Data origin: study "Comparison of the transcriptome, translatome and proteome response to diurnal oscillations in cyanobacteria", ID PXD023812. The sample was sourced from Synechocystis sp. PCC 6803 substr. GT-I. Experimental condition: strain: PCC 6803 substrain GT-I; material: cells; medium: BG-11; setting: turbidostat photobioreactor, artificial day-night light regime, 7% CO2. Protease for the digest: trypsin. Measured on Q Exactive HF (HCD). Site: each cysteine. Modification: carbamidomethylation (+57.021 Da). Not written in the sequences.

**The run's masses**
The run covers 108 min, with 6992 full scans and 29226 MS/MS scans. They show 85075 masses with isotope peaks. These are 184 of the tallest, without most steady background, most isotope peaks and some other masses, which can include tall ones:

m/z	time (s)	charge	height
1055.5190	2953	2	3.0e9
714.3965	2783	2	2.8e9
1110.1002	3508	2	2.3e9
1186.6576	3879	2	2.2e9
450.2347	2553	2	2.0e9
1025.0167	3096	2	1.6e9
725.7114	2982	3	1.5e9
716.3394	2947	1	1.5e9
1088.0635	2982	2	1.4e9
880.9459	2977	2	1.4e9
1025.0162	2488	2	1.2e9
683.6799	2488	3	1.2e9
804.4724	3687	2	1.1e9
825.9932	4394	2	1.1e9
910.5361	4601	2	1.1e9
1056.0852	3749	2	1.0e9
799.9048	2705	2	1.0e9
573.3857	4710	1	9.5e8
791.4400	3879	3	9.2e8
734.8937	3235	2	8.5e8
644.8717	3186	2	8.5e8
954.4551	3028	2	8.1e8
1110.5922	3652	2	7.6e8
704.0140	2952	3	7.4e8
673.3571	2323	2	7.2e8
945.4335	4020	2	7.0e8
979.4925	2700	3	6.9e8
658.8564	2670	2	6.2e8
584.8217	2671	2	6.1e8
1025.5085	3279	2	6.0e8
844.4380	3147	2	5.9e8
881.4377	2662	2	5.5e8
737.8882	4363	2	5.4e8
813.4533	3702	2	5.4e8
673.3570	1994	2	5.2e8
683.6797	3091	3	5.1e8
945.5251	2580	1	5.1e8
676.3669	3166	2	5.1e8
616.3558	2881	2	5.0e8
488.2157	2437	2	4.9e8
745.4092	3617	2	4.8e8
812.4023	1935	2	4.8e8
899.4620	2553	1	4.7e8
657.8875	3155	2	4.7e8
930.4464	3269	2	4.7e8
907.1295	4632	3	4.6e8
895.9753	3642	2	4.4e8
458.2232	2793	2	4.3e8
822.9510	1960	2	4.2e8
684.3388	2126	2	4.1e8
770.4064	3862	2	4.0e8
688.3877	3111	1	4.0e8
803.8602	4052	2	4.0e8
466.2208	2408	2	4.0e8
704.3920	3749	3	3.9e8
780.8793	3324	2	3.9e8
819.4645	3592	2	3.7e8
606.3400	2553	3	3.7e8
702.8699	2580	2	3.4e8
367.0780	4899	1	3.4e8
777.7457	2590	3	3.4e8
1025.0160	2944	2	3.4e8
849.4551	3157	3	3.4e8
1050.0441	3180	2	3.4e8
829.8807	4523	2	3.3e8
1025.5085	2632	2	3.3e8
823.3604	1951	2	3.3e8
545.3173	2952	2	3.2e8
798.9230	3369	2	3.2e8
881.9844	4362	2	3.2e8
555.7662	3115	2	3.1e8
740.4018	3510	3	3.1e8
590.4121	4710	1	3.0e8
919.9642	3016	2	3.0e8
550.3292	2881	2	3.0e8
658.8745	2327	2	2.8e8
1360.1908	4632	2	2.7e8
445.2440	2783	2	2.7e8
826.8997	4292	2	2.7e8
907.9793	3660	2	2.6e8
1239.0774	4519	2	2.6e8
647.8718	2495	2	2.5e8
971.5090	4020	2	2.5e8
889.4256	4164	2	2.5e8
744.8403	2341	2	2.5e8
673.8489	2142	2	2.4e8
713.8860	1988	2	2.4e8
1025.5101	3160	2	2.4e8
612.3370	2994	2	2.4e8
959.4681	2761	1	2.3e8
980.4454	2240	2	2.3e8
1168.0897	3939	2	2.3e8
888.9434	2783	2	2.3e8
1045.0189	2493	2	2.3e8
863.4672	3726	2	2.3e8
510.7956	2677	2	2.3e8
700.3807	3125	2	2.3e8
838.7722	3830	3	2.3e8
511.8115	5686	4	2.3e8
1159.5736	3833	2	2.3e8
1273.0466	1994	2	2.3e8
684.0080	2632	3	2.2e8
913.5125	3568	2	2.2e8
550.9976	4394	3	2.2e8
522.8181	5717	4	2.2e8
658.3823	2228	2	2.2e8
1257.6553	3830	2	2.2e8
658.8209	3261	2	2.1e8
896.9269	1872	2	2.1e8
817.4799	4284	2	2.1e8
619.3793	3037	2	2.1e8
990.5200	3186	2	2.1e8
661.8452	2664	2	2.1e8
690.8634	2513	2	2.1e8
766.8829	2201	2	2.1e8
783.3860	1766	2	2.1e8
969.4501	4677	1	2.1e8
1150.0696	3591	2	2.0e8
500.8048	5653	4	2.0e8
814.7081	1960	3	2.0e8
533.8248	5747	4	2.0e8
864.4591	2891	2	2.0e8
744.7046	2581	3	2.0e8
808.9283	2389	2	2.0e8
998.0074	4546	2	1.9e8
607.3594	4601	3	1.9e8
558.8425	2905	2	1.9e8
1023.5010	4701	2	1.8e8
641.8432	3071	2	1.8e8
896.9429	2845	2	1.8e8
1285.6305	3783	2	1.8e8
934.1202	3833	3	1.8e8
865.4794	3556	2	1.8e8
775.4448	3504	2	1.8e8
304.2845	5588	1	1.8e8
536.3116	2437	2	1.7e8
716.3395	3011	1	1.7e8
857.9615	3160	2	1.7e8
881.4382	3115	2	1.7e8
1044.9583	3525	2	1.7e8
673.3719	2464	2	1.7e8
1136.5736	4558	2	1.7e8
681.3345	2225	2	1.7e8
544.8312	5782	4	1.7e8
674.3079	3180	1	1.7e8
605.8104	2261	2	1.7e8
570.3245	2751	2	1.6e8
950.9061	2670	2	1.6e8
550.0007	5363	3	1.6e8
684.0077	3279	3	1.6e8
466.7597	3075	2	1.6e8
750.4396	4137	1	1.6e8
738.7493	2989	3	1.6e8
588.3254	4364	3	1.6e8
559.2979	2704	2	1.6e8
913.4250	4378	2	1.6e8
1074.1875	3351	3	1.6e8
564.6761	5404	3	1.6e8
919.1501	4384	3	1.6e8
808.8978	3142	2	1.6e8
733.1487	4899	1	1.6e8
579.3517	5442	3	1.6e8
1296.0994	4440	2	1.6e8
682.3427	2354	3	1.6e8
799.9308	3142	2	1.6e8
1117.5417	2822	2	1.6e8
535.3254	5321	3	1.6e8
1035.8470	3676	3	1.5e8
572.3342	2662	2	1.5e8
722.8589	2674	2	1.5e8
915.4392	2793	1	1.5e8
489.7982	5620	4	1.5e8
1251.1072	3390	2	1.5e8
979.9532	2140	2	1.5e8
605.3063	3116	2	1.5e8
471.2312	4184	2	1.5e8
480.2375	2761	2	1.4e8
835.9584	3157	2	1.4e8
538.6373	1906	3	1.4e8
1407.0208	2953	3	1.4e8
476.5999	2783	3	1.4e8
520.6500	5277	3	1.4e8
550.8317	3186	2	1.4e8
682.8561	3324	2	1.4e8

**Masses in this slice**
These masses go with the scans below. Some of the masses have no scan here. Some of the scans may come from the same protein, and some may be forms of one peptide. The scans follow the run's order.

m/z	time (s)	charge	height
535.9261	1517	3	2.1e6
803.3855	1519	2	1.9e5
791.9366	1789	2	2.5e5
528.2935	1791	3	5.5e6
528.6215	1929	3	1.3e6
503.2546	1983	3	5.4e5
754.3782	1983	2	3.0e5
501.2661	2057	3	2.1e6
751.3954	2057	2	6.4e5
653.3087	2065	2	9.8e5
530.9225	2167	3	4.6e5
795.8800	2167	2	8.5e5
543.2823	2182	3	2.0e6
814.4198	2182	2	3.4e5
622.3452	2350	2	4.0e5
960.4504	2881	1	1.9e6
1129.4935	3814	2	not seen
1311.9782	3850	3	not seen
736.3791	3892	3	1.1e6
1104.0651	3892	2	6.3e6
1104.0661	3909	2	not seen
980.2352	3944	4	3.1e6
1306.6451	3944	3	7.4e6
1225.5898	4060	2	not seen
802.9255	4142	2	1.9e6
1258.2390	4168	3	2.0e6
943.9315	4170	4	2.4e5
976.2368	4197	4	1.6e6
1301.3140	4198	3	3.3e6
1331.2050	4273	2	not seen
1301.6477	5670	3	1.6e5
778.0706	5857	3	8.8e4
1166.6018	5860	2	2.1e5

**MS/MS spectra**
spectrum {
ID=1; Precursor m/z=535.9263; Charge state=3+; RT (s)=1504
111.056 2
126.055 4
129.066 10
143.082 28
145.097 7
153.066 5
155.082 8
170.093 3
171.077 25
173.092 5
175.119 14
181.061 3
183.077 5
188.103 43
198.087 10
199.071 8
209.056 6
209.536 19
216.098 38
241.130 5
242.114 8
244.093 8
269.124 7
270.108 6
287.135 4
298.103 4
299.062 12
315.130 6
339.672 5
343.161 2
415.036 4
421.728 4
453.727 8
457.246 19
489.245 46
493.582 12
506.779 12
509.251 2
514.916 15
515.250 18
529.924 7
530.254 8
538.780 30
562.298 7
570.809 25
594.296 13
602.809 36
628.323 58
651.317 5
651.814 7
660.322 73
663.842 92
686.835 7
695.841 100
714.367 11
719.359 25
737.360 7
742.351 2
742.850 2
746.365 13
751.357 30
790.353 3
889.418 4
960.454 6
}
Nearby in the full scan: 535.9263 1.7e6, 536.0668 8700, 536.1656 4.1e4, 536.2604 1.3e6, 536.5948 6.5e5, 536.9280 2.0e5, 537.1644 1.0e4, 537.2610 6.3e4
Putative peptide: NTADQVAVEAM(+15.99)RER (confidence 99%)
Labelled peaks: int TA-CO = 145.097, int TA-H2O = 155.082, int TA = 173.092, y1 = 175.119, a2 = 188.103, b2-H2O = 198.087, b2-NH3 = 199.071, b2 = 216.098, int DQ = 244.093, b3-H2O = 269.124, b3-NH3 = 270.108, b3 = 287.135, int ADQ = 315.130, y5^2 = 339.672, int DQV = 343.161, y7-CH4SO^2 = 421.728, y7^2 = 453.727, y8-CH4SO^2 = 457.246, y8^2 = 489.245, y9-CH4SO^2 = 506.779, precursor-H2O^3 = 529.924, precursor-NH3^3 = 530.254, y9^2 = 538.780, y10-CH4SO^2 = 570.809, y10-NH3^2 = 594.296, y10^2 = 602.809, y11-CH4SO^2 = 628.323, y11-H2O^2 = 651.317, b12^2 = 651.814, y11^2 = 660.322, y12-CH4SO^2 = 663.842, y12-H2O^2 = 686.835, y12^2 = 695.841, y13-CH4SO^2 = 714.367, y13-H2O^2 = 737.360, y13^2 = 746.365, y6-NH3 = 790.353, y7-NH3 = 889.418, y8-NH3 = 960.454

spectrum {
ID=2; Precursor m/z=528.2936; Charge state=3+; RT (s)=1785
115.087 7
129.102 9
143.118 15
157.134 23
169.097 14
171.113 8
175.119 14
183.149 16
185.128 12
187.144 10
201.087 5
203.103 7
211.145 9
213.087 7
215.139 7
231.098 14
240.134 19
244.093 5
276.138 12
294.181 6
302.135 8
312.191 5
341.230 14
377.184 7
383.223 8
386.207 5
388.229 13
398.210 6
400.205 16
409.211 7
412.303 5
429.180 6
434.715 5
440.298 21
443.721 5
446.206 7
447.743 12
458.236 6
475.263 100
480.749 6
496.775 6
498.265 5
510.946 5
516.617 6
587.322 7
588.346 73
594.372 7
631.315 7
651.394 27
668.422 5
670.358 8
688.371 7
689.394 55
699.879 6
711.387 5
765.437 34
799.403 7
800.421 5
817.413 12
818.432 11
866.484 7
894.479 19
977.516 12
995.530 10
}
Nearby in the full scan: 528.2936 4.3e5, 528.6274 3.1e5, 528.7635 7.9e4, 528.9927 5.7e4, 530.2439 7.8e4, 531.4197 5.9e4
Putative peptide: AIRVPGGNETISNVR (confidence 99%)
Labelled peaks: a2 = 157.134, y1 = 175.119, b2 = 185.128, int TI-CO = 187.144, int ET-CO = 203.103, int ET-H2O = 213.087, int TI = 215.139, int ET = 231.098, int NE = 244.093, b3 = 341.230, b8^2 = 383.223, y3 = 388.229, a4 = 412.303, b4 = 440.298, b9^2 = 447.743, y4-NH3 = 458.236, y4 = 475.263, b10^2 = 498.265, y5 = 588.346, b6 = 594.372, b7 = 651.394, y6 = 689.394, y13^2 = 699.879, b8 = 765.437, y7-H2O = 800.421, y7 = 818.432, a9 = 866.484, b9 = 894.479, b10-H2O = 977.516, b10 = 995.530

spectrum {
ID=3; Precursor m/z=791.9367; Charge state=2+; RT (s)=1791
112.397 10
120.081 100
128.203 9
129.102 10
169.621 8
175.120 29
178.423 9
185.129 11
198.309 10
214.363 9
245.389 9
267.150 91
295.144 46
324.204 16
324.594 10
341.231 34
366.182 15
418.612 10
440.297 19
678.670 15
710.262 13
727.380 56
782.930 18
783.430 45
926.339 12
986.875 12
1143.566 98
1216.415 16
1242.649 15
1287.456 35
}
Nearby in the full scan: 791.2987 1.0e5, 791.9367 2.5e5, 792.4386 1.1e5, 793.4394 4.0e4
The same neutral mass as scan 2, at another charge and at about the same time. Shared peaks include that scan's b2, b3, b4 and y1.
Putative peptide: AIRVPGGNETISNVR (confidence 90%)
Labelled peaks: y1 = 175.120, b2 = 185.129, b3-NH3 = 324.204, b3 = 341.231, b4 = 440.297, precursor-H2O^2 = 782.930, precursor-NH3^2 = 783.430, y11 = 1143.566, y12 = 1242.649

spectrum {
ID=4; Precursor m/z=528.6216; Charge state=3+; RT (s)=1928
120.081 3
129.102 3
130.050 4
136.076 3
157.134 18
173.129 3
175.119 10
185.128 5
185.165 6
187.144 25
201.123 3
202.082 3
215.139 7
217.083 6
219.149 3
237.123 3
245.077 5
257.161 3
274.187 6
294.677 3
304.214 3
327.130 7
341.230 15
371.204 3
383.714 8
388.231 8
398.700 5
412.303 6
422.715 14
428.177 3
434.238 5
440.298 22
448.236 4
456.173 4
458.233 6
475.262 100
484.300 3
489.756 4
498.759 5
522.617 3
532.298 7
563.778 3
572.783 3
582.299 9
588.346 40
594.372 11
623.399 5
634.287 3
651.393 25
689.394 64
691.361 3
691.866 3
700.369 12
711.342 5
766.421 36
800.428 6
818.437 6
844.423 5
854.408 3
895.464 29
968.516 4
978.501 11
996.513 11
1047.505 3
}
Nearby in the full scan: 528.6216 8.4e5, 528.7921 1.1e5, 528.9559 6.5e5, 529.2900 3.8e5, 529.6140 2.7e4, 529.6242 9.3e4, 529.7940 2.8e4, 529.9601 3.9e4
Relative to scan 2, the neutral mass is about 0.98 Da heavier. Shared peaks include scan 2's b6, b7, y1, y3, y4, y5, y6 and y7. Moved by the same mass, divided by the ion's charge: scan 2's b8 to 766.421, b8^2 to 383.714, b9 to 895.464, b9^2 to 448.236, b10 to 996.513.
Putative peptide: AIRVPGGN(+0.98)ETISNVR (confidence 99%)
Labelled peaks: a2 = 157.134, int IS-CO = 173.129, y1 = 175.119, b2 = 185.128, int TI-CO = 187.144, int IS = 201.123, int SN = 202.082, int TI = 215.139, int N(+0.98)E-CO = 217.083, int N(+0.98)E = 245.077, y2-NH3 = 257.161, y2 = 274.187, y5^2 = 294.677, int PGGN(+0.98) = 327.130, b3 = 341.230, y3-NH3 = 371.204, b8^2 = 383.714, y3 = 388.231, a4 = 412.303, b4 = 440.298, b9^2 = 448.236, int PGGN(+0.98)E = 456.173, y4-NH3 = 458.233, y4 = 475.262, b10-H2O^2 = 489.756, b10^2 = 498.759, precursor-H2O^3 = 522.617, y11-H2O^2 = 563.778, y11^2 = 572.783, y5 = 588.346, b6 = 594.372, a7 = 623.399, b7 = 651.393, y6 = 689.394, y13-H2O^2 = 691.361, y13-H2O^2 M+1 = 691.866, y13^2 = 700.369, b8 = 766.421, y7-H2O = 800.428, y7 = 818.437, b9 = 895.464, a10 = 968.516, b10-H2O = 978.501, b10 = 996.513, y10 = 1047.505

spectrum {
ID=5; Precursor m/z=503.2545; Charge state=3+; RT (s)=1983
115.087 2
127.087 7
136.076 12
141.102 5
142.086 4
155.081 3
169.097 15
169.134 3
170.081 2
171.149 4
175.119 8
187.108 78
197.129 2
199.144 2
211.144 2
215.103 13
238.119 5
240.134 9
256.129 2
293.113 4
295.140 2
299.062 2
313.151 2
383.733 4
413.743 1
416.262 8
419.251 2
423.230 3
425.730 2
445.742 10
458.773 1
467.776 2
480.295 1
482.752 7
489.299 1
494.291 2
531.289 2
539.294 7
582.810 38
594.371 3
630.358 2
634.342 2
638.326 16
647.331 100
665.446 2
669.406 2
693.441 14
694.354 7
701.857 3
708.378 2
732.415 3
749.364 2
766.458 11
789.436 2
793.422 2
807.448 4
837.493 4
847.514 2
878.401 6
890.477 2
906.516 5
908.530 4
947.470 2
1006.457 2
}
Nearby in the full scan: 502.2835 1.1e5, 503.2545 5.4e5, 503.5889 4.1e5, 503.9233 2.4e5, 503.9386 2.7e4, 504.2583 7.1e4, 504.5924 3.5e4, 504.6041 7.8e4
Putative peptide: DVESLNRYDQIR (confidence 99%)
Labelled peaks: Imm-Y = 136.076, y1 = 175.119, a2 = 187.108, b2 = 215.103, y3 = 416.262, y6^2 = 425.730, y7^2 = 482.752, y4 = 531.289, y8^2 = 539.294, y9^2 = 582.810, y10-H2O^2 = 638.326, y10^2 = 647.331, y5 = 694.354, y7-NH3 = 947.470

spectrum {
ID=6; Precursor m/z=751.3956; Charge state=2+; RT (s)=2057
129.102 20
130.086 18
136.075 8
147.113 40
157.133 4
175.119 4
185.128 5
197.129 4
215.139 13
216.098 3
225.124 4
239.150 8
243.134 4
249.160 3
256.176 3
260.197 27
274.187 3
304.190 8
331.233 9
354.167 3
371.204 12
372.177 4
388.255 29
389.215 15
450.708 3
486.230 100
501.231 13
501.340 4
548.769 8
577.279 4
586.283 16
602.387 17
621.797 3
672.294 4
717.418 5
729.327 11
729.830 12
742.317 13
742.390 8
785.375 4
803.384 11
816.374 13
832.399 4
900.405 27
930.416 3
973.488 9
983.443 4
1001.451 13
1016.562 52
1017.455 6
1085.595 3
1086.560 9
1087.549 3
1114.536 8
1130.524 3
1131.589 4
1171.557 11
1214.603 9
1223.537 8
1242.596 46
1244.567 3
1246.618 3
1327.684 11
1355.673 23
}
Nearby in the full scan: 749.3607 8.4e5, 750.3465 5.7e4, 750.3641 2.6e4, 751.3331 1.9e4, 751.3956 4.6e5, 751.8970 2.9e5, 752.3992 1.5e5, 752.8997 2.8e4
Putative peptide: VRDN(+0.98)GEIDTIGAIK (confidence 99%)
Labelled peaks: y1-H2O = 129.102, y1-NH3 = 130.086, y1 = 147.113, int AI-CO = 157.133, int AI = 185.128, int TI-H2O = 197.129, int TI = 215.139, int EI-H2O = 225.124, b2-NH3 = 239.150, int EI = 243.134, b2 = 256.176, y2 = 260.197, y3 = 331.233, b3 = 371.204, y4 = 388.255, b8^2 = 450.708, b4 = 486.230, b9^2 = 501.231, y5 = 501.340, b10-H2O^2 = 548.769, b11-H2O^2 = 577.279, b11^2 = 586.283, y6 = 602.387, b12^2 = 621.797, b6 = 672.294, y7 = 717.418, precursor-H2O^2 = 742.390, b7 = 785.375, b8 = 900.405, b9-H2O = 983.443, b9 = 1001.451, y10 = 1016.562, b10 = 1114.536, y11 = 1131.589, b11 = 1171.557, a12 = 1214.603, b12 = 1242.596, y12 = 1246.618, a13 = 1327.684, b13 = 1355.673

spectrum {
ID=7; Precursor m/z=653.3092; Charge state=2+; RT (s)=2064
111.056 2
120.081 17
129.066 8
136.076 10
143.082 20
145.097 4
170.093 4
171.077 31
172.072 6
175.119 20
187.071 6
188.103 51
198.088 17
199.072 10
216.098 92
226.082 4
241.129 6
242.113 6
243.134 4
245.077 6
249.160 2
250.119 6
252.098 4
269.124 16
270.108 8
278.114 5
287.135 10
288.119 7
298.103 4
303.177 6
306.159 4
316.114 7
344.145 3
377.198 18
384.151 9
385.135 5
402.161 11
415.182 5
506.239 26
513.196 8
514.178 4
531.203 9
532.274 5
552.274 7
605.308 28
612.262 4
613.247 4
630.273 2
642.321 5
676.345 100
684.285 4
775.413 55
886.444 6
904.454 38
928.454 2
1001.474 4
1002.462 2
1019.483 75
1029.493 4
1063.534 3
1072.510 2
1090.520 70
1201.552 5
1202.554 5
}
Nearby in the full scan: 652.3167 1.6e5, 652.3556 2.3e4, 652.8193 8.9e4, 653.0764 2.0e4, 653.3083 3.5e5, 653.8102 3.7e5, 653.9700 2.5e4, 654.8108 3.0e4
Compared with scan 1, the neutral mass is about 300.15 Da lighter. Recurring here: scan 1's b2, b3 and y1.
Putative peptide: NTADQ(+0.98)VAVEAMR (confidence 99%)
Labelled peaks: y1 = 175.119, int AD = 187.071, a2 = 188.103, b2-H2O = 198.088, b2-NH3 = 199.072, b2 = 216.098, int DQ(+0.98) = 245.077, b3-H2O = 269.124, b3-NH3 = 270.108, b3 = 287.135, int TAD = 288.119, y2 = 306.159, int ADQ(+0.98) = 316.114, int DQ(+0.98)V = 344.145, y3 = 377.198, b4-H2O = 384.151, b4-NH3 = 385.135, b4 = 402.161, int ADQ(+0.98)V = 415.182, y4 = 506.239, b5-H2O = 513.196, b5-NH3 = 514.178, b5 = 531.203, y5 = 605.308, b6-H2O = 612.262, b6-NH3 = 613.247, b6 = 630.273, y6 = 676.345, b7-NH3 = 684.285, y7 = 775.413, y8-H2O = 886.444, y8 = 904.454, y9-H2O = 1001.474, y9-NH3 = 1002.462, y9 = 1019.483, y10-H2O = 1072.510, y10 = 1090.520

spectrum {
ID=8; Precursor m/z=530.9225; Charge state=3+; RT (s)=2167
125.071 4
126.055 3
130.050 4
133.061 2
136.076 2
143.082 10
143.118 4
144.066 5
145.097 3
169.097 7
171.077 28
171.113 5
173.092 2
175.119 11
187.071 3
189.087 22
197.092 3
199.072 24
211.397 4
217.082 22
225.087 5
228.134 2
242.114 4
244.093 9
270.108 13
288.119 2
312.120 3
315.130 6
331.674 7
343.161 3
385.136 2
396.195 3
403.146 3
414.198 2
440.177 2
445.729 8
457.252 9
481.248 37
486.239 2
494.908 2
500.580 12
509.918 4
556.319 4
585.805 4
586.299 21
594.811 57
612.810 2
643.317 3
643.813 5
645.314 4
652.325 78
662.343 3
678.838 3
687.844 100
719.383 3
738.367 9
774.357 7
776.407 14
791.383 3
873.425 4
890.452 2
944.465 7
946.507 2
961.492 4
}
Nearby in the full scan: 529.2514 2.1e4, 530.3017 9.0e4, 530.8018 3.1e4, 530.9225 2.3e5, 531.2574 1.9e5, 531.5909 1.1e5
Compared with scan 7, the neutral mass is about 285.14 Da heavier. Recurring here: that scan's y1. Shifted by that mass: that scan's y3 to 662.343 (y5 here), y4 to 791.383 (y6 here), y5 to 890.452 (y7 here), y6 to 961.492 (y8 here).
Putative peptide: N(+0.98)TADQVAVEAMRER (confidence 99%)
Labelled peaks: int VA-CO = 143.118, int TA-CO = 145.097, int VA = 171.113, int TA = 173.092, y1 = 175.119, int AD = 187.071, a2 = 189.087, b2-H2O = 199.072, b2 = 217.082, int QV = 228.134, int DQ = 244.093, b3-H2O = 270.108, b3 = 288.119, int ADQ = 315.130, y5^2 = 331.674, int DQV = 343.161, b4-H2O = 385.136, y6^2 = 396.195, b4 = 403.146, int ADQV = 414.198, y7^2 = 445.729, y8^2 = 481.248, y10-H2O^2 = 585.805, y10-NH3^2 = 586.299, y10^2 = 594.811, y11-H2O^2 = 643.317, y11-NH3^2 = 643.813, y5-NH3 = 645.314, y11^2 = 652.325, y5 = 662.343, y12-H2O^2 = 678.838, y12^2 = 687.844, y13^2 = 738.367, y6-NH3 = 774.357, y6 = 791.383, y7-NH3 = 873.425, y7 = 890.452, y8-NH3 = 944.465, y8 = 961.492

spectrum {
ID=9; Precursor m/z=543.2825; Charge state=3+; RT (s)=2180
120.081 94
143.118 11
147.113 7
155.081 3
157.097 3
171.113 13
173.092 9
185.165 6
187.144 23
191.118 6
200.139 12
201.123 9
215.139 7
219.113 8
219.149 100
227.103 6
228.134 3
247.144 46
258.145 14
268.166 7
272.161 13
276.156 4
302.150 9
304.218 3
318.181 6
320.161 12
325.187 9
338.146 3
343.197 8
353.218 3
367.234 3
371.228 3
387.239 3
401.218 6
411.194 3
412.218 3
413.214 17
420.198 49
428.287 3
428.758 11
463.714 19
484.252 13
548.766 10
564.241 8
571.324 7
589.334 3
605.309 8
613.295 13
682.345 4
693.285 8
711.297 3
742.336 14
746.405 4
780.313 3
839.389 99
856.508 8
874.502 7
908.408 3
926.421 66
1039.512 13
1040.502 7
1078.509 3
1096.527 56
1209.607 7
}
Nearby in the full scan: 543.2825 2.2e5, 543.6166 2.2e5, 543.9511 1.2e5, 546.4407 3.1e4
Putative peptide: VFATIGLSPEEAHEK (confidence 99%)
Labelled peaks: Imm-F = 120.081, int IG-CO = 143.118, y1 = 147.113, int AT-H2O = 155.081, int IG = 171.113, int AT = 173.092, int TI-CO = 187.144, int FA-CO = 191.118, int LS = 201.123, int TI = 215.139, int FA = 219.113, a2 = 219.149, int PE = 227.103, b2 = 247.144, y2-H2O = 258.145, int TIG = 272.161, y2 = 276.156, int FAT-H2O = 302.150, b3 = 318.181, int FAT = 320.161, int EAH = 338.146, int ATIG = 343.197, int IGLS = 371.228, b4-H2O = 401.218, y7-H2O^2 = 411.194, y3 = 413.214, y7^2 = 420.198, y8^2 = 463.714, y4 = 484.252, y10^2 = 548.766, int PEEAH = 564.241, b6-H2O = 571.324, b6 = 589.334, y11^2 = 605.309, y5 = 613.295, y13-H2O^2 = 682.345, int PEEAHE = 693.285, y6 = 742.336, y7 = 839.389, y8-H2O = 908.408, y8 = 926.421, y9 = 1039.512, y10-H2O = 1078.509, y10 = 1096.527, y11 = 1209.607

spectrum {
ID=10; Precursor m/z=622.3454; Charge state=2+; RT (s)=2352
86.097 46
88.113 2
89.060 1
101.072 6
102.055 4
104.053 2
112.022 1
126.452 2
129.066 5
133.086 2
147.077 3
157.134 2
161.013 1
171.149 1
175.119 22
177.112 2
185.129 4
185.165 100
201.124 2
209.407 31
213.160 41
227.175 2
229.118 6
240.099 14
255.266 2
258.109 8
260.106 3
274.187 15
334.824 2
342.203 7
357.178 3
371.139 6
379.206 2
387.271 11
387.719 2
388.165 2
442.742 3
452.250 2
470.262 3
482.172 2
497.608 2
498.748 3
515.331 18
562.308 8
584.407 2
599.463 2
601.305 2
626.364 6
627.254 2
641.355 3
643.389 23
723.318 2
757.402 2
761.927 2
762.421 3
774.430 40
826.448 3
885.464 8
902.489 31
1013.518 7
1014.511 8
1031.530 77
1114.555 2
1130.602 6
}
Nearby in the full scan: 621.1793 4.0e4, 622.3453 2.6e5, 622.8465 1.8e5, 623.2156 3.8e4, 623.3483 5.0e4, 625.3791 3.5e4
Putative peptide: LVEQMQQLVR (confidence 99%)
Labelled peaks: Imm-L/I = 86.097, Imm-Q = 101.072, Imm-E = 102.055, Imm-M = 104.053, y1 = 175.119, a2 = 185.165, int VE-CO = 201.124, b2 = 213.160, int VE = 229.118, int EQ-H2O = 240.099, int EQ = 258.109, int QM = 260.106, y2 = 274.187, b3 = 342.203, int VEQ = 357.178, y6-NH3^2 = 379.206, y3 = 387.271, y6^2 = 387.719, int QMQ = 388.165, b4-H2O = 452.250, b4 = 470.262, y4 = 515.331, b5 = 601.305, y5-NH3 = 626.364, y5 = 643.389, y6-NH3 = 757.402, y6 = 774.430, y7-NH3 = 885.464, y7 = 902.489, y8-H2O = 1013.518, y8-NH3 = 1014.511, y8 = 1031.530, y9 = 1130.602

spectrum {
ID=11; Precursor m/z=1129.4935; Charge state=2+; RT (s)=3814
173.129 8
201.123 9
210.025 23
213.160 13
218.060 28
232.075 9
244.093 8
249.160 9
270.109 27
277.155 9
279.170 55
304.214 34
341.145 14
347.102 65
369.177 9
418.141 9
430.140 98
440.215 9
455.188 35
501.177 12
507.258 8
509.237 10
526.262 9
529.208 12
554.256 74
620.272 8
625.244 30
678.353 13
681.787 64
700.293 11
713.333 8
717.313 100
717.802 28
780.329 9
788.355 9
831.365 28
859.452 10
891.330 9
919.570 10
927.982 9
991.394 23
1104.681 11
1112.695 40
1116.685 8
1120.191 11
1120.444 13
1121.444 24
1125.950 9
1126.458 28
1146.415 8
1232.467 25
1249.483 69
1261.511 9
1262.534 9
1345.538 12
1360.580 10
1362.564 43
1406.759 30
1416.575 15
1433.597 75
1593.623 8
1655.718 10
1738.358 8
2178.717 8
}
Putative peptide: NPDQVYNCEELACGETVLF (confidence 99%)
Labelled peaks: int TV-CO = 173.129, int TV = 201.123, int VL = 213.160, int CG = 218.060, int AC = 232.075, int DQ = 244.093, y2 = 279.170, int PDQ = 341.145, int CGE = 347.102, int ACGE = 418.141, int PDQV = 440.215, b4 = 455.188, a5 = 526.262, b5 = 554.256, b6-NH3 = 700.293, b6 = 717.313, b7 = 831.365, b8 = 991.394, b9 = 1120.444, b10-NH3 = 1232.467, b10 = 1249.483, b11-NH3 = 1345.538, b11 = 1362.564, b12-NH3 = 1416.575, b12 = 1433.597, b13 = 1593.623

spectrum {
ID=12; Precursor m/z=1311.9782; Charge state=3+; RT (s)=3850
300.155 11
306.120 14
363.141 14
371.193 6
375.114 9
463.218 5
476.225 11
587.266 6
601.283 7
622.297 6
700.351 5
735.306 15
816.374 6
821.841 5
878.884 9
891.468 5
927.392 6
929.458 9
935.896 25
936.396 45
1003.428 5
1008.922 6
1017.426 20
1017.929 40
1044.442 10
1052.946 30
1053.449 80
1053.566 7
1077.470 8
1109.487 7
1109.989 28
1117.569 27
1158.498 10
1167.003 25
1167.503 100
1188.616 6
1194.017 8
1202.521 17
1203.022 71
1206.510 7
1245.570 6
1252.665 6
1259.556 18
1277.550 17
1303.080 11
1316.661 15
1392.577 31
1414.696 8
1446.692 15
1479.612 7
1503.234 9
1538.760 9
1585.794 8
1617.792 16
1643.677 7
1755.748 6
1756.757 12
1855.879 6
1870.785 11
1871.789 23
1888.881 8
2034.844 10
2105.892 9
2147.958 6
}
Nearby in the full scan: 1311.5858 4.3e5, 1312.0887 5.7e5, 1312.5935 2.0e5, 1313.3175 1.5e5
Putative peptide: LISDGDVSAAISCAFSGTNIHALM(+15.99)GIGAAPEGVISAAAM(+15.99)R (confidence 90%)
Labelled peaks: b6 = 601.283, y6 = 622.297, b7 = 700.351, y9 = 891.468, b10 = 929.458, y11-CH4SO = 1053.566, y11 = 1117.569, y14-CH4SO = 1252.665, y14 = 1316.661, y29-CH4SO^2 = 1414.696, y29^2 = 1446.692, y30^2 = 1503.234, y31^2 = 1538.760, y33-CH4SO^2 = 1585.794, y33^2 = 1617.792

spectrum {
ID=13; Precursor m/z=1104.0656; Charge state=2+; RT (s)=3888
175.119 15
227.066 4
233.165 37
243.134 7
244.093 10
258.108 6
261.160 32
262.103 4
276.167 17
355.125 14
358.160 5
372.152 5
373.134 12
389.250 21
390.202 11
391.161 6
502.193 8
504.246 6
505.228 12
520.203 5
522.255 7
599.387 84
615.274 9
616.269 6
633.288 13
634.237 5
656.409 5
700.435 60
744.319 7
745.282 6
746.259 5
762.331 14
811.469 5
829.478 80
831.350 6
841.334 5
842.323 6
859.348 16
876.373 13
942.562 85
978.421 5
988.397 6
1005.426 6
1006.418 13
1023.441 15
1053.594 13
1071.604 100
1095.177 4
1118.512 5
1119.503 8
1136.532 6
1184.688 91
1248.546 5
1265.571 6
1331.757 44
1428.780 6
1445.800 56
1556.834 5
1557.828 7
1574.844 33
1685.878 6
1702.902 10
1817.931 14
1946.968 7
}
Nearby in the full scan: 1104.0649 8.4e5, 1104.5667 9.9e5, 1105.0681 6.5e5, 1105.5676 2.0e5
Putative peptide: FLEDQENFLEIETPILTR (confidence 99%)
Labelled peaks: y1 = 175.119, a2 = 233.165, int LE = 243.134, int DQ = 244.093, int QE = 258.108, b2 = 261.160, y2 = 276.167, int EDQ-H2O = 355.125, int LED = 358.160, int QEN = 372.152, int EDQ = 373.134, y3 = 389.250, b3 = 390.202, int ENF = 391.161, int ENFL = 504.246, b4 = 505.228, y5 = 599.387, b5-H2O = 615.274, b5 = 633.288, y6 = 700.435, b6-H2O = 744.319, b6 = 762.331, y7-H2O = 811.469, y7 = 829.478, b7-NH3 = 859.348, b7 = 876.373, y8 = 942.562, b8-H2O = 1005.426, b8-NH3 = 1006.418, b8 = 1023.441, y9-H2O = 1053.594, y9 = 1071.604, b9-H2O = 1118.512, b9-NH3 = 1119.503, b9 = 1136.532, y10 = 1184.688, b10-NH3 = 1248.546, b10 = 1265.571, y11 = 1331.757, y12-NH3 = 1428.780, y12 = 1445.800, y13-H2O = 1556.834, y13-NH3 = 1557.828, y13 = 1574.844, y14-NH3 = 1685.878, y14 = 1702.902, y15 = 1817.931, y16 = 1946.968

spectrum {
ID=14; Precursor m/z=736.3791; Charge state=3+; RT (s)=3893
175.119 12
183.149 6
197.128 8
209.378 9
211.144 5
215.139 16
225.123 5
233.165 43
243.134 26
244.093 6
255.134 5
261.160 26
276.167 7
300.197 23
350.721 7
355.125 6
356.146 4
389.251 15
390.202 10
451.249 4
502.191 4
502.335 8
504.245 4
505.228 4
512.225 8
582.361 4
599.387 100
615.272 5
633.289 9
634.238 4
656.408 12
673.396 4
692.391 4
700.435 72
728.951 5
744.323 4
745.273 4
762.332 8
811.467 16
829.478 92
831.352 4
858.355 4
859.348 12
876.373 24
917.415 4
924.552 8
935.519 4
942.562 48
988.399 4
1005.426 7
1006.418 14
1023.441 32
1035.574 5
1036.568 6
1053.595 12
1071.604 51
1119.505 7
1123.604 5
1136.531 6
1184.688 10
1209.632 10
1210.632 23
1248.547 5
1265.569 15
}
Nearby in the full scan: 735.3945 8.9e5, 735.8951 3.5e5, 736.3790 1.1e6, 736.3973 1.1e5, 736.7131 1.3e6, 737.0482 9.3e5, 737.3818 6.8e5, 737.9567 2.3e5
The same neutral mass as scan 13, in a different charge state and at about the same time. The peaks in common include that scan's y2, y3, y5, y6, y7, y8, y9 and y10.
Putative peptide: FLEDQENFLEIETPILTR (confidence 99%)
Labelled peaks: y1 = 175.119, int PI-CO = 183.149, int LT-H2O = 197.128, int PI = 211.144, int LT = 215.139, int LE-H2O = 225.123, a2 = 233.165, int LE = 243.134, int DQ = 244.093, b2 = 261.160, y2 = 276.167, y5^2 = 300.197, y6^2 = 350.721, y3 = 389.251, b3 = 390.202, y4 = 502.335, int ENFL = 504.245, b4 = 505.228, y5-NH3 = 582.361, y5 = 599.387, b5-H2O = 615.272, b5 = 633.289, y6 = 700.435, b6-H2O = 744.323, b6 = 762.332, y7-H2O = 811.467, y7 = 829.478, b7-H2O = 858.355, b7-NH3 = 859.348, b7 = 876.373, y8-H2O = 924.552, y8 = 942.562, b8-H2O = 1005.426, b8-NH3 = 1006.418, b8 = 1023.441, y9-H2O = 1053.595, y9 = 1071.604, b9-NH3 = 1119.505, b9 = 1136.531, y10 = 1184.688, b10-NH3 = 1248.547, b10 = 1265.569

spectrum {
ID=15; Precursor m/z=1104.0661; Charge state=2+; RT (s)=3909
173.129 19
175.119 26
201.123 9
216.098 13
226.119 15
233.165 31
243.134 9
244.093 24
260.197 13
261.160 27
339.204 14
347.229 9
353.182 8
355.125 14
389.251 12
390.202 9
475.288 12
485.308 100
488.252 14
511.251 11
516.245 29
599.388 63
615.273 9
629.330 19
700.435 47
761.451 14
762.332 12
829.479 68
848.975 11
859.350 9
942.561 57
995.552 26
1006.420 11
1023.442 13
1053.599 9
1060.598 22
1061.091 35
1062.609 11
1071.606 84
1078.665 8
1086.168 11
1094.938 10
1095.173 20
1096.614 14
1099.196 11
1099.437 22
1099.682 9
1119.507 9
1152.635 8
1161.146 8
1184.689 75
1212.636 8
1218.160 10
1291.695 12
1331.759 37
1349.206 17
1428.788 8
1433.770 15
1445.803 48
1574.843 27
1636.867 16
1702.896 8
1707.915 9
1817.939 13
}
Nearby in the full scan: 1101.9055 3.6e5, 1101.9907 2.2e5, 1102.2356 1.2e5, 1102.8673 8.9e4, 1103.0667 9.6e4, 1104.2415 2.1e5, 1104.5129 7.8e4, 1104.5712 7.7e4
The same precursor as scan 13 and at about the same time. Shared peaks include scan 13's y8, y9, y10, y11, y12, y13, y14 and y15.
Putative peptide: FLEDQENFLEIETPILTR (confidence 99%)
Labelled peaks: y1 = 175.119, int DQ-CO = 216.098, a2 = 233.165, int LE = 243.134, int DQ = 244.093, b2 = 261.160, y3 = 389.251, b3 = 390.202, y4-NH3 = 485.308, y5 = 599.388, b5-H2O = 615.273, y6 = 700.435, b6 = 762.332, y7 = 829.479, b7-NH3 = 859.350, y8 = 942.561, b8-NH3 = 1006.420, b8 = 1023.442, y9-H2O = 1053.599, y9 = 1071.606, b9-NH3 = 1119.507, y10 = 1184.689, y11 = 1331.759, y12 = 1445.803, y13 = 1574.843, y14 = 1702.896, y15 = 1817.939

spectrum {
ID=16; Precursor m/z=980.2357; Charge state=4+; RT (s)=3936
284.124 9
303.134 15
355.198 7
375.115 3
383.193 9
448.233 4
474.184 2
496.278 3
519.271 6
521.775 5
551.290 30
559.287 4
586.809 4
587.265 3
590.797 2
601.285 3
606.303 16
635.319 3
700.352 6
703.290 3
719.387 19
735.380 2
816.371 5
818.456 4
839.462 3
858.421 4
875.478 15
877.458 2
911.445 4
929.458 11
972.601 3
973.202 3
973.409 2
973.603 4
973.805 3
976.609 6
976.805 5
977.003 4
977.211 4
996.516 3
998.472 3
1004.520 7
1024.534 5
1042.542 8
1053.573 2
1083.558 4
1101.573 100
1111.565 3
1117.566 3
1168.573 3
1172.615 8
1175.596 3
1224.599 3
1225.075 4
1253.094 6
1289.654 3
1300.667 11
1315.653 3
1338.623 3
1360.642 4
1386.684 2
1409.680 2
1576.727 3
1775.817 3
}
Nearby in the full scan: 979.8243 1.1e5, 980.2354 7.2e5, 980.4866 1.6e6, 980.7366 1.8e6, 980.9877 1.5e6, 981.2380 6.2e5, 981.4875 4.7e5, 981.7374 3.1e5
Compared with scan 12, this peptide measures about 16.00 Da lighter. Shared peaks include scan 12's b6, b7 and b10. Moved by the same mass: scan 12's y6 to 606.303, y9 to 875.478, y11 to 1101.573, y14 to 1300.667.
Putative peptide: LISDGDVSAAISCAFSGTNIHALM(+15.99)GIGAAPEGVISAAAMR (confidence 90%)
Labelled peaks: int PEG = 284.124, int SDGD = 375.115, int PEGV = 383.193, y4 = 448.233, int PEGVI = 496.278, y5 = 519.271, y11^2 = 551.290, y12^2 = 586.809, b6 = 601.285, y6 = 606.303, b7 = 700.352, y7 = 719.387, y8 = 818.456, b9 = 858.421, y9 = 875.478, b10-H2O = 911.445, b10 = 929.458, y10 = 1004.520, b11-H2O = 1024.534, b11 = 1042.542, y22^2 = 1083.558, y11 = 1101.573, b12-H2O = 1111.565, y12 = 1172.615, b25^2 = 1253.094, y14 = 1300.667, b14 = 1360.642, b16-H2O = 1576.727

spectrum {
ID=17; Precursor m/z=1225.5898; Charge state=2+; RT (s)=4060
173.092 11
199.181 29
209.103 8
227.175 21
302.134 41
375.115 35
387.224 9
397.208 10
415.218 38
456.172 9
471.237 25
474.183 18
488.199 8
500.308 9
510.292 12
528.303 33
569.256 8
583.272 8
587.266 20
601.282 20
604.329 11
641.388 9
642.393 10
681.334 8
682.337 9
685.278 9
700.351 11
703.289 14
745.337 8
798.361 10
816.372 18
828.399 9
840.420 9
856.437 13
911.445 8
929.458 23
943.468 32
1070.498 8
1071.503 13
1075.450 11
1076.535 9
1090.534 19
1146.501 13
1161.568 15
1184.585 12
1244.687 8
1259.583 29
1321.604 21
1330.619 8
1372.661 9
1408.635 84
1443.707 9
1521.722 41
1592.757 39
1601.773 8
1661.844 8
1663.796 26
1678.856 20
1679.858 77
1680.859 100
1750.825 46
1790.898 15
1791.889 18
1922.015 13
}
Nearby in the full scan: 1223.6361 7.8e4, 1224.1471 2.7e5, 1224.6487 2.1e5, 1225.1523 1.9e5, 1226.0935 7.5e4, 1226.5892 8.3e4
Relative to scan 16, the neutral mass is about 1467.75 Da lighter. Shared peaks include that scan's b6, b7 and b10.
Putative peptide: LISDGDVSAAISCAFSGTNIHALM (confidence 99%)
Labelled peaks: a2 = 199.181, int HA = 209.103, b2 = 227.175, int DVS = 302.134, int SDGD = 375.115, y4 = 471.237, b6-H2O = 583.272, b6 = 601.282, y6-NH3 = 681.334, b7-H2O = 682.337, b7 = 700.351, y8 = 856.437, b10-H2O = 911.445, b10 = 929.458, y9 = 943.468, y10 = 1090.534, y11 = 1161.568, y12 = 1321.604, y13 = 1408.635, y14 = 1521.722, y15 = 1592.757, y16 = 1663.796, y17 = 1750.825

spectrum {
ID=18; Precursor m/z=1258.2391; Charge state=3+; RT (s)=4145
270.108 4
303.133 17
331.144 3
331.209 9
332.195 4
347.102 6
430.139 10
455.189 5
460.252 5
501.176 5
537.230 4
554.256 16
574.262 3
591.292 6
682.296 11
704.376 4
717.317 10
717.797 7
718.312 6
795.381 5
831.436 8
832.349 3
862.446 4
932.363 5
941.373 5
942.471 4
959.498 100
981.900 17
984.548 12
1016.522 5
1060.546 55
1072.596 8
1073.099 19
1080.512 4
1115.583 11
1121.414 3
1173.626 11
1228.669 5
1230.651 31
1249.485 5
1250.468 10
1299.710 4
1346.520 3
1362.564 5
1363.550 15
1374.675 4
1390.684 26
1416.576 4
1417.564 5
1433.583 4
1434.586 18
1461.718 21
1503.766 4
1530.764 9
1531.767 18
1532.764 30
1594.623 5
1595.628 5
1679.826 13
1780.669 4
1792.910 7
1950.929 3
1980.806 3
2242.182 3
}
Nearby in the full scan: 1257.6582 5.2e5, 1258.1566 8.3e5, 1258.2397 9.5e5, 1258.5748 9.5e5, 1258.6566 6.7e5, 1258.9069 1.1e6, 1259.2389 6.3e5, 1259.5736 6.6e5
Against scan 11, the neutral mass is about 1514.72 Da heavier. The peaks in common include that scan's b4, b5 and b6.
Putative peptide: NPDQVYN(+0.98)CEELACGETVLFAACGITPGTLMEGVR (confidence 98%)
Labelled peaks: int CGI = 331.144, y3 = 331.209, int LFA = 332.195, int CGE = 347.102, b4 = 455.189, y4 = 460.252, b5-NH3 = 537.230, b5 = 554.256, y5-NH3 = 574.262, y5 = 591.292, y6 = 704.376, b6 = 717.317, b7 = 832.349, y8 = 862.446, y9-NH3 = 942.471, y9 = 959.498, y10 = 1060.546, b9 = 1121.414, y11 = 1173.626, y12 = 1230.651, b10 = 1250.468, b11-NH3 = 1346.520, b11 = 1363.550, y13 = 1390.684, b12-H2O = 1416.576, b12-NH3 = 1417.564, b12 = 1434.586, y14 = 1461.718, y15 = 1532.764, b13 = 1594.623, b13 M+1 = 1595.628, y16 = 1679.826, b15 = 1780.669, y17 = 1792.910, b17 = 1980.806

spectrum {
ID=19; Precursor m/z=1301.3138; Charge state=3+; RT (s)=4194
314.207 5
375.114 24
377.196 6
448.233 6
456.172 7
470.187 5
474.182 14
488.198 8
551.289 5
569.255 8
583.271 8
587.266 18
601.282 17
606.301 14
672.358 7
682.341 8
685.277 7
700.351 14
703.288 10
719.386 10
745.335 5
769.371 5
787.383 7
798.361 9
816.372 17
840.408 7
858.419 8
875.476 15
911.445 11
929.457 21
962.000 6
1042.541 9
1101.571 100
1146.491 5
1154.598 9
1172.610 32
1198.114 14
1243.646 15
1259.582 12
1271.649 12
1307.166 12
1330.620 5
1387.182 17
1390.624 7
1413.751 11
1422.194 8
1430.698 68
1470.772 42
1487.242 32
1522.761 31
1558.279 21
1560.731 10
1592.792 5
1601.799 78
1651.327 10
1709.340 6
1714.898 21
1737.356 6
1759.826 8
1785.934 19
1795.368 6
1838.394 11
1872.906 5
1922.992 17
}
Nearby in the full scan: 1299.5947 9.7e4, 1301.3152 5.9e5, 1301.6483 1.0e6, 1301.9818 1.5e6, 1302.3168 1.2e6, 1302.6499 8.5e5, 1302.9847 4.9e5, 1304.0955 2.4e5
Against scan 16, the neutral mass is about 15.99 Da lighter. The peaks in common include scan 16's b11, y4, y6, y7, y9, y11, y11^2 and y12.
Putative peptide: LISDGDVSAAISCAFSGTNIHALMGIGAAPEGVISAAAMR (confidence 99%)
Labelled peaks: b3 = 314.207, int SDGD = 375.114, y3 = 377.196, y4 = 448.233, y11^2 = 551.289, b6-H2O = 583.271, b6 = 601.282, y6 = 606.301, a7 = 672.358, b7-H2O = 682.341, b7 = 700.351, y7 = 719.386, b8-H2O = 769.371, b8 = 787.383, b9-H2O = 840.408, b9 = 858.419, y9 = 875.476, b10-H2O = 911.445, b10 = 929.457, y20^2 = 962.000, b11 = 1042.541, y11 = 1101.571, y24^2 = 1154.598, y12 = 1172.610, y25^2 = 1198.114, y13 = 1243.646, y26^2 = 1271.649, y27^2 = 1307.166, y28^2 = 1387.182, y15 = 1413.751, y29-NH3^2 = 1422.194, y29^2 = 1430.698, y16 = 1470.772, y30^2 = 1487.242, y31^2 = 1522.761, y32^2 = 1558.279, y33-H2O^2 = 1592.792, y17 = 1601.799, y34^2 = 1651.327, y18 = 1714.898, y36^2 = 1737.356, y19 = 1785.934, y38^2 = 1838.394, y20 = 1922.992

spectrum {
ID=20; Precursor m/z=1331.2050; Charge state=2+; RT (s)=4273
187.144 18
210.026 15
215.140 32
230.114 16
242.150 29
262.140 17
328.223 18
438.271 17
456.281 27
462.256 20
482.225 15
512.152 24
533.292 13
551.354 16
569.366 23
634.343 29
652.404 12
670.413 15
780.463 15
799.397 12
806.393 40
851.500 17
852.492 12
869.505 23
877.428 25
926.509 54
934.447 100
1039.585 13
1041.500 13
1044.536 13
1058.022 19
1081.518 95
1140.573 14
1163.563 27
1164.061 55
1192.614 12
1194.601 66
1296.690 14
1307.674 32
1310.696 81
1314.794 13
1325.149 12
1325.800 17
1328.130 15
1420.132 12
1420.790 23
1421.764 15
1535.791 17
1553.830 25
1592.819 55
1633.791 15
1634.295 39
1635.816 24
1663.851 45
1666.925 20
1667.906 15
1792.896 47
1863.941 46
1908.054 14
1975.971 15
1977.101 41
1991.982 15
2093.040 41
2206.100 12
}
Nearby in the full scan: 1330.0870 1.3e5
Putative peptide: TLLQLTQAEAGDLLLFGAGDTATVDK (confidence 99%)
Labelled peaks: a2 = 187.144, b2 = 215.140, int TQ = 230.114, int LQ = 242.150, y2 = 262.140, b3 = 328.223, b4-H2O = 438.271, b4 = 456.281, y4 = 462.256, y5 = 533.292, b5-H2O = 551.354, b5 = 569.366, y6 = 634.343, b6-H2O = 652.404, b6 = 670.413, b7-H2O = 780.463, y8 = 806.393, b8-H2O = 851.500, b8-NH3 = 852.492, b8 = 869.505, y9 = 877.428, y10 = 934.447, y11 = 1081.518, y12 = 1194.601, y13 = 1307.674, y15 = 1535.791, y16 = 1592.819, y17 = 1663.851, y18 = 1792.896, y19 = 1863.941, y20 = 1991.982, y21 = 2093.040

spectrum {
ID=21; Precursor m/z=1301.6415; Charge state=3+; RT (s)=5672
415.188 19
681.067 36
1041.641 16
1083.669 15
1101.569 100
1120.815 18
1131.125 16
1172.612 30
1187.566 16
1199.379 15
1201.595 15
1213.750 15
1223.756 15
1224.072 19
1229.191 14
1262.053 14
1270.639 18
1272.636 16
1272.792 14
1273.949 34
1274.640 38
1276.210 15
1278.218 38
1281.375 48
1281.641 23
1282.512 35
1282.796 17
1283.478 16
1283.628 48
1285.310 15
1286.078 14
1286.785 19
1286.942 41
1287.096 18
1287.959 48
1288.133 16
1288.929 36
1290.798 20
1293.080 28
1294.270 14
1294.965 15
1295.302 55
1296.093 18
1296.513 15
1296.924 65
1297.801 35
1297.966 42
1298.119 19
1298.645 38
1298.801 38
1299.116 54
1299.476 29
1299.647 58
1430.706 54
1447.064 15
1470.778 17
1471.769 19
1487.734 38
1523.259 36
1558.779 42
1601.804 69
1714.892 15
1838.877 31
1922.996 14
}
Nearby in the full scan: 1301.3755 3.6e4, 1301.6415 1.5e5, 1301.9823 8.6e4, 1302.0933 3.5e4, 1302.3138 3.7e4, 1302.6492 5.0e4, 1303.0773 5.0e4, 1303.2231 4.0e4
Against scan 19, the neutral mass is about 0.98 Da heavier. Shared peaks include that scan's y11, y12, y16, y17, y18 and y20. Shifted by that mass, divided by the ion's charge: that scan's y30^2 to 1487.734, y31^2 to 1523.259, y32^2 to 1558.779, y38^2 to 1838.877.
Putative peptide: LISDGDVSAAISCAFSGTN(+0.98)IHALMGIGAAPEGVISAAAMR (confidence 50%)
Labelled peaks: y11 = 1101.569, y12 = 1172.612, y14-NH3 = 1283.628, y27-H2O^2 = 1298.645, y16 = 1470.778, y16 M+1 = 1471.769, y30^2 = 1487.734, y31^2 = 1523.259, y32^2 = 1558.779, y17 = 1601.804, y18 = 1714.892, y38^2 = 1838.877, y20 = 1922.996

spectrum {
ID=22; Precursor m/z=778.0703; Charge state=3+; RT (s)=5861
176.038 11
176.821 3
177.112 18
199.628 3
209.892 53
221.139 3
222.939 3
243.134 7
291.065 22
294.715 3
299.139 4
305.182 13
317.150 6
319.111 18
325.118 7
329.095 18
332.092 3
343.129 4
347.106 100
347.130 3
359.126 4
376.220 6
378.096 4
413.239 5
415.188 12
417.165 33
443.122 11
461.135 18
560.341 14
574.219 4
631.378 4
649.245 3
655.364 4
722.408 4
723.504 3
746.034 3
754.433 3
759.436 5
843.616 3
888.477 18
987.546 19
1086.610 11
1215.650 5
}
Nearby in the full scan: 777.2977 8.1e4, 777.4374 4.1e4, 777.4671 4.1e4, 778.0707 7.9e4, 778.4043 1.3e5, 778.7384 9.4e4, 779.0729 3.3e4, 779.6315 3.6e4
Putative peptide: (+27.99)-M(+15.99)DSTLGLEIIEVVEQAAIASAK (confidence 90%)
Labelled peaks: b1 = 176.038, b2 = 291.065, y3 = 305.182, y4 = 376.220, b3 = 378.096, int LGLE = 413.239, b4-H2O = 461.135, y6 = 560.341, b5-H2O = 574.219, y7 = 631.378, b6 = 649.245, y8 = 759.436, y9 = 888.477, y10 = 987.546, y11 = 1086.610, y12 = 1215.650

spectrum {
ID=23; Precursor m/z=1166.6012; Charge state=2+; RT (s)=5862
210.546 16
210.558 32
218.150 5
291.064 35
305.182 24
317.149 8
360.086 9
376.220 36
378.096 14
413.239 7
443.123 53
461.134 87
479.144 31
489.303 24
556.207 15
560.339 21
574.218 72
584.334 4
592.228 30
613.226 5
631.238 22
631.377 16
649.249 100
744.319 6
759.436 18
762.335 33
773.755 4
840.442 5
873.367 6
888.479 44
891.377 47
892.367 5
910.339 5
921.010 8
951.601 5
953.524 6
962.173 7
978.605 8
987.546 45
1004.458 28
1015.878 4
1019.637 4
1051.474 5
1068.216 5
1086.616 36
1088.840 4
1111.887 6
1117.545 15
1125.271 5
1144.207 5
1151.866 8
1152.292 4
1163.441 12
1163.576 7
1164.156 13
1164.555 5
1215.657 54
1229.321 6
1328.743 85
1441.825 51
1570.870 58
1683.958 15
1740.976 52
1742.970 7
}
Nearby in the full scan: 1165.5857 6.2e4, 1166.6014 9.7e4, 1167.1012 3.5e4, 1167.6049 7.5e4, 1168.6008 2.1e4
Same neutral mass as scan 22, at another charge and at about the same time. Recurring here: scan 22's y4, y6, y7, y8, y9, y10, y11 and y12.
Putative peptide: (+27.99)-M(+15.99)DSTLGLEIIEVVEQAAIASAK (confidence 60%); else M(+15.99)DS(+27.99)TLGLEIIEVVEQAAIASAK (confidence 15%)
Labelled peaks for the leading candidate: y2 = 218.150, b2 = 291.064, y3 = 305.182, b3-H2O = 360.086, y4 = 376.220, b3 = 378.096, int LGLE = 413.239, b4-H2O = 461.134, b4 = 479.144, y5 = 489.303, y6 = 560.339, b5-H2O = 574.218, b5 = 592.228, b6-H2O = 631.238, y7 = 631.377, b6 = 649.249, b7-H2O = 744.319, y8 = 759.436, b7 = 762.335, b8-H2O = 873.367, y9 = 888.479, b8 = 891.377, y10 = 987.546, b9 = 1004.458, y11 = 1086.616, b10 = 1117.545, y12 = 1215.657, y13 = 1328.743, y14 = 1441.825, y15 = 1570.870, y16 = 1683.958, y17 = 1740.976

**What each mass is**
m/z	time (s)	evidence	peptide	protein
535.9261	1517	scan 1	NTADQVAVEAM(+15.99)RER	slr2094
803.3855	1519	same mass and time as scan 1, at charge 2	NTADQVAVEAM(+15.99)RER	slr2094
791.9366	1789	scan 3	AIRVPGGNETISNVR	aspS
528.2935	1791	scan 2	AIRVPGGNETISNVR	aspS
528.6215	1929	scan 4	AIRVPGGN(+0.98)ETISNVR	aspS
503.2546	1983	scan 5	DVESLNRYDQIR	cysH
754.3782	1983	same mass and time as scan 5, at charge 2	DVESLNRYDQIR	cysH
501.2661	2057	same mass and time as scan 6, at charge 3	VRDN(+0.98)GEIDTIGAIK	aspS
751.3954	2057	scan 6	VRDN(+0.98)GEIDTIGAIK	aspS
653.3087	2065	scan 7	NTADQ(+0.98)VAVEAMR	slr2094
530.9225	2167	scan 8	N(+0.98)TADQVAVEAMRER	slr2094
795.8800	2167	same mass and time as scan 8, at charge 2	N(+0.98)TADQVAVEAMRER	slr2094
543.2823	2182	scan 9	VFATIGLSPEEAHEK	aspS
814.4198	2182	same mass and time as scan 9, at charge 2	VFATIGLSPEEAHEK	aspS
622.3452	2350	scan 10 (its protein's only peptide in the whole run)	LVEQMQQLVR	Sll0827 protein (Q55425) (rests on one peptide)
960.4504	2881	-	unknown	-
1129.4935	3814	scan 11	NPDQVYNCEELACGETVLF	slr2094
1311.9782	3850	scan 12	LISDGDVSAAISCAFSGTNIHALM(+15.99)GIGAAPEGVISAAAM(+15.99)R	slr2094
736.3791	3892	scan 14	FLEDQENFLEIETPILTR	aspS
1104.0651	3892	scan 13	FLEDQENFLEIETPILTR	aspS
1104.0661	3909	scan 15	FLEDQENFLEIETPILTR	aspS
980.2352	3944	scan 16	LISDGDVSAAISCAFSGTNIHALM(+15.99)GIGAAPEGVISAAAMR	slr2094
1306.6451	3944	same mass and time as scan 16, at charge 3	LISDGDVSAAISCAFSGTNIHALM(+15.99)GIGAAPEGVISAAAMR	slr2094
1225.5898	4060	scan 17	LISDGDVSAAISCAFSGTNIHALM	slr2094
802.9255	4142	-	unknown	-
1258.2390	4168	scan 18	NPDQVYN(+0.98)CEELACGETVLFAACGITPGTLMEGVR	slr2094
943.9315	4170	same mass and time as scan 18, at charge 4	NPDQVYN(+0.98)CEELACGETVLFAACGITPGTLMEGVR	slr2094
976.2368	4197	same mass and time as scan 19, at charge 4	LISDGDVSAAISCAFSGTNIHALMGIGAAPEGVISAAAMR	slr2094
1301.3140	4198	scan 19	LISDGDVSAAISCAFSGTNIHALMGIGAAPEGVISAAAMR	slr2094
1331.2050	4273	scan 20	TLLQLTQAEAGDLLLFGAGDTATVDK	aspS
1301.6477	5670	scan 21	LISDGDVSAAISCAFSGTN(+0.98)IHALMGIGAAPEGVISAAAMR (uncertain)	slr2094, if the peptide is right
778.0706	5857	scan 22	(+27.99)-M(+15.99)DSTLGLEIIEVVEQAAIASAK	slr2094
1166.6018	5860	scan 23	(+27.99)-M(+15.99)DSTLGLEIIEVVEQAAIASAK (uncertain)	slr2094, if the peptide is right

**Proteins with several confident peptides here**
- Scans 1, 7, 8, 11, 12, 16, 17, 18, 19 and 22: 7 peptides of D-fructose 1,6-bisphosphatase class 2/sedoheptulose 1,7-bisphosphatase (slr2094, P73922). These scans cover residues 1-22, 30-43, 195-234 and 274-307 of its 345 residues. Scans 21 and 23 may belong here too.
- Scans 2, 3, 4, 6, 9, 13, 14, 15 and 20: 5 peptides of Aspartate--tRNA(Asp/Asn) ligase (aspS, P73851). These scans cover residues 157-174, 327-341, 365-378, 388-413 and 505-519 of its 599 residues.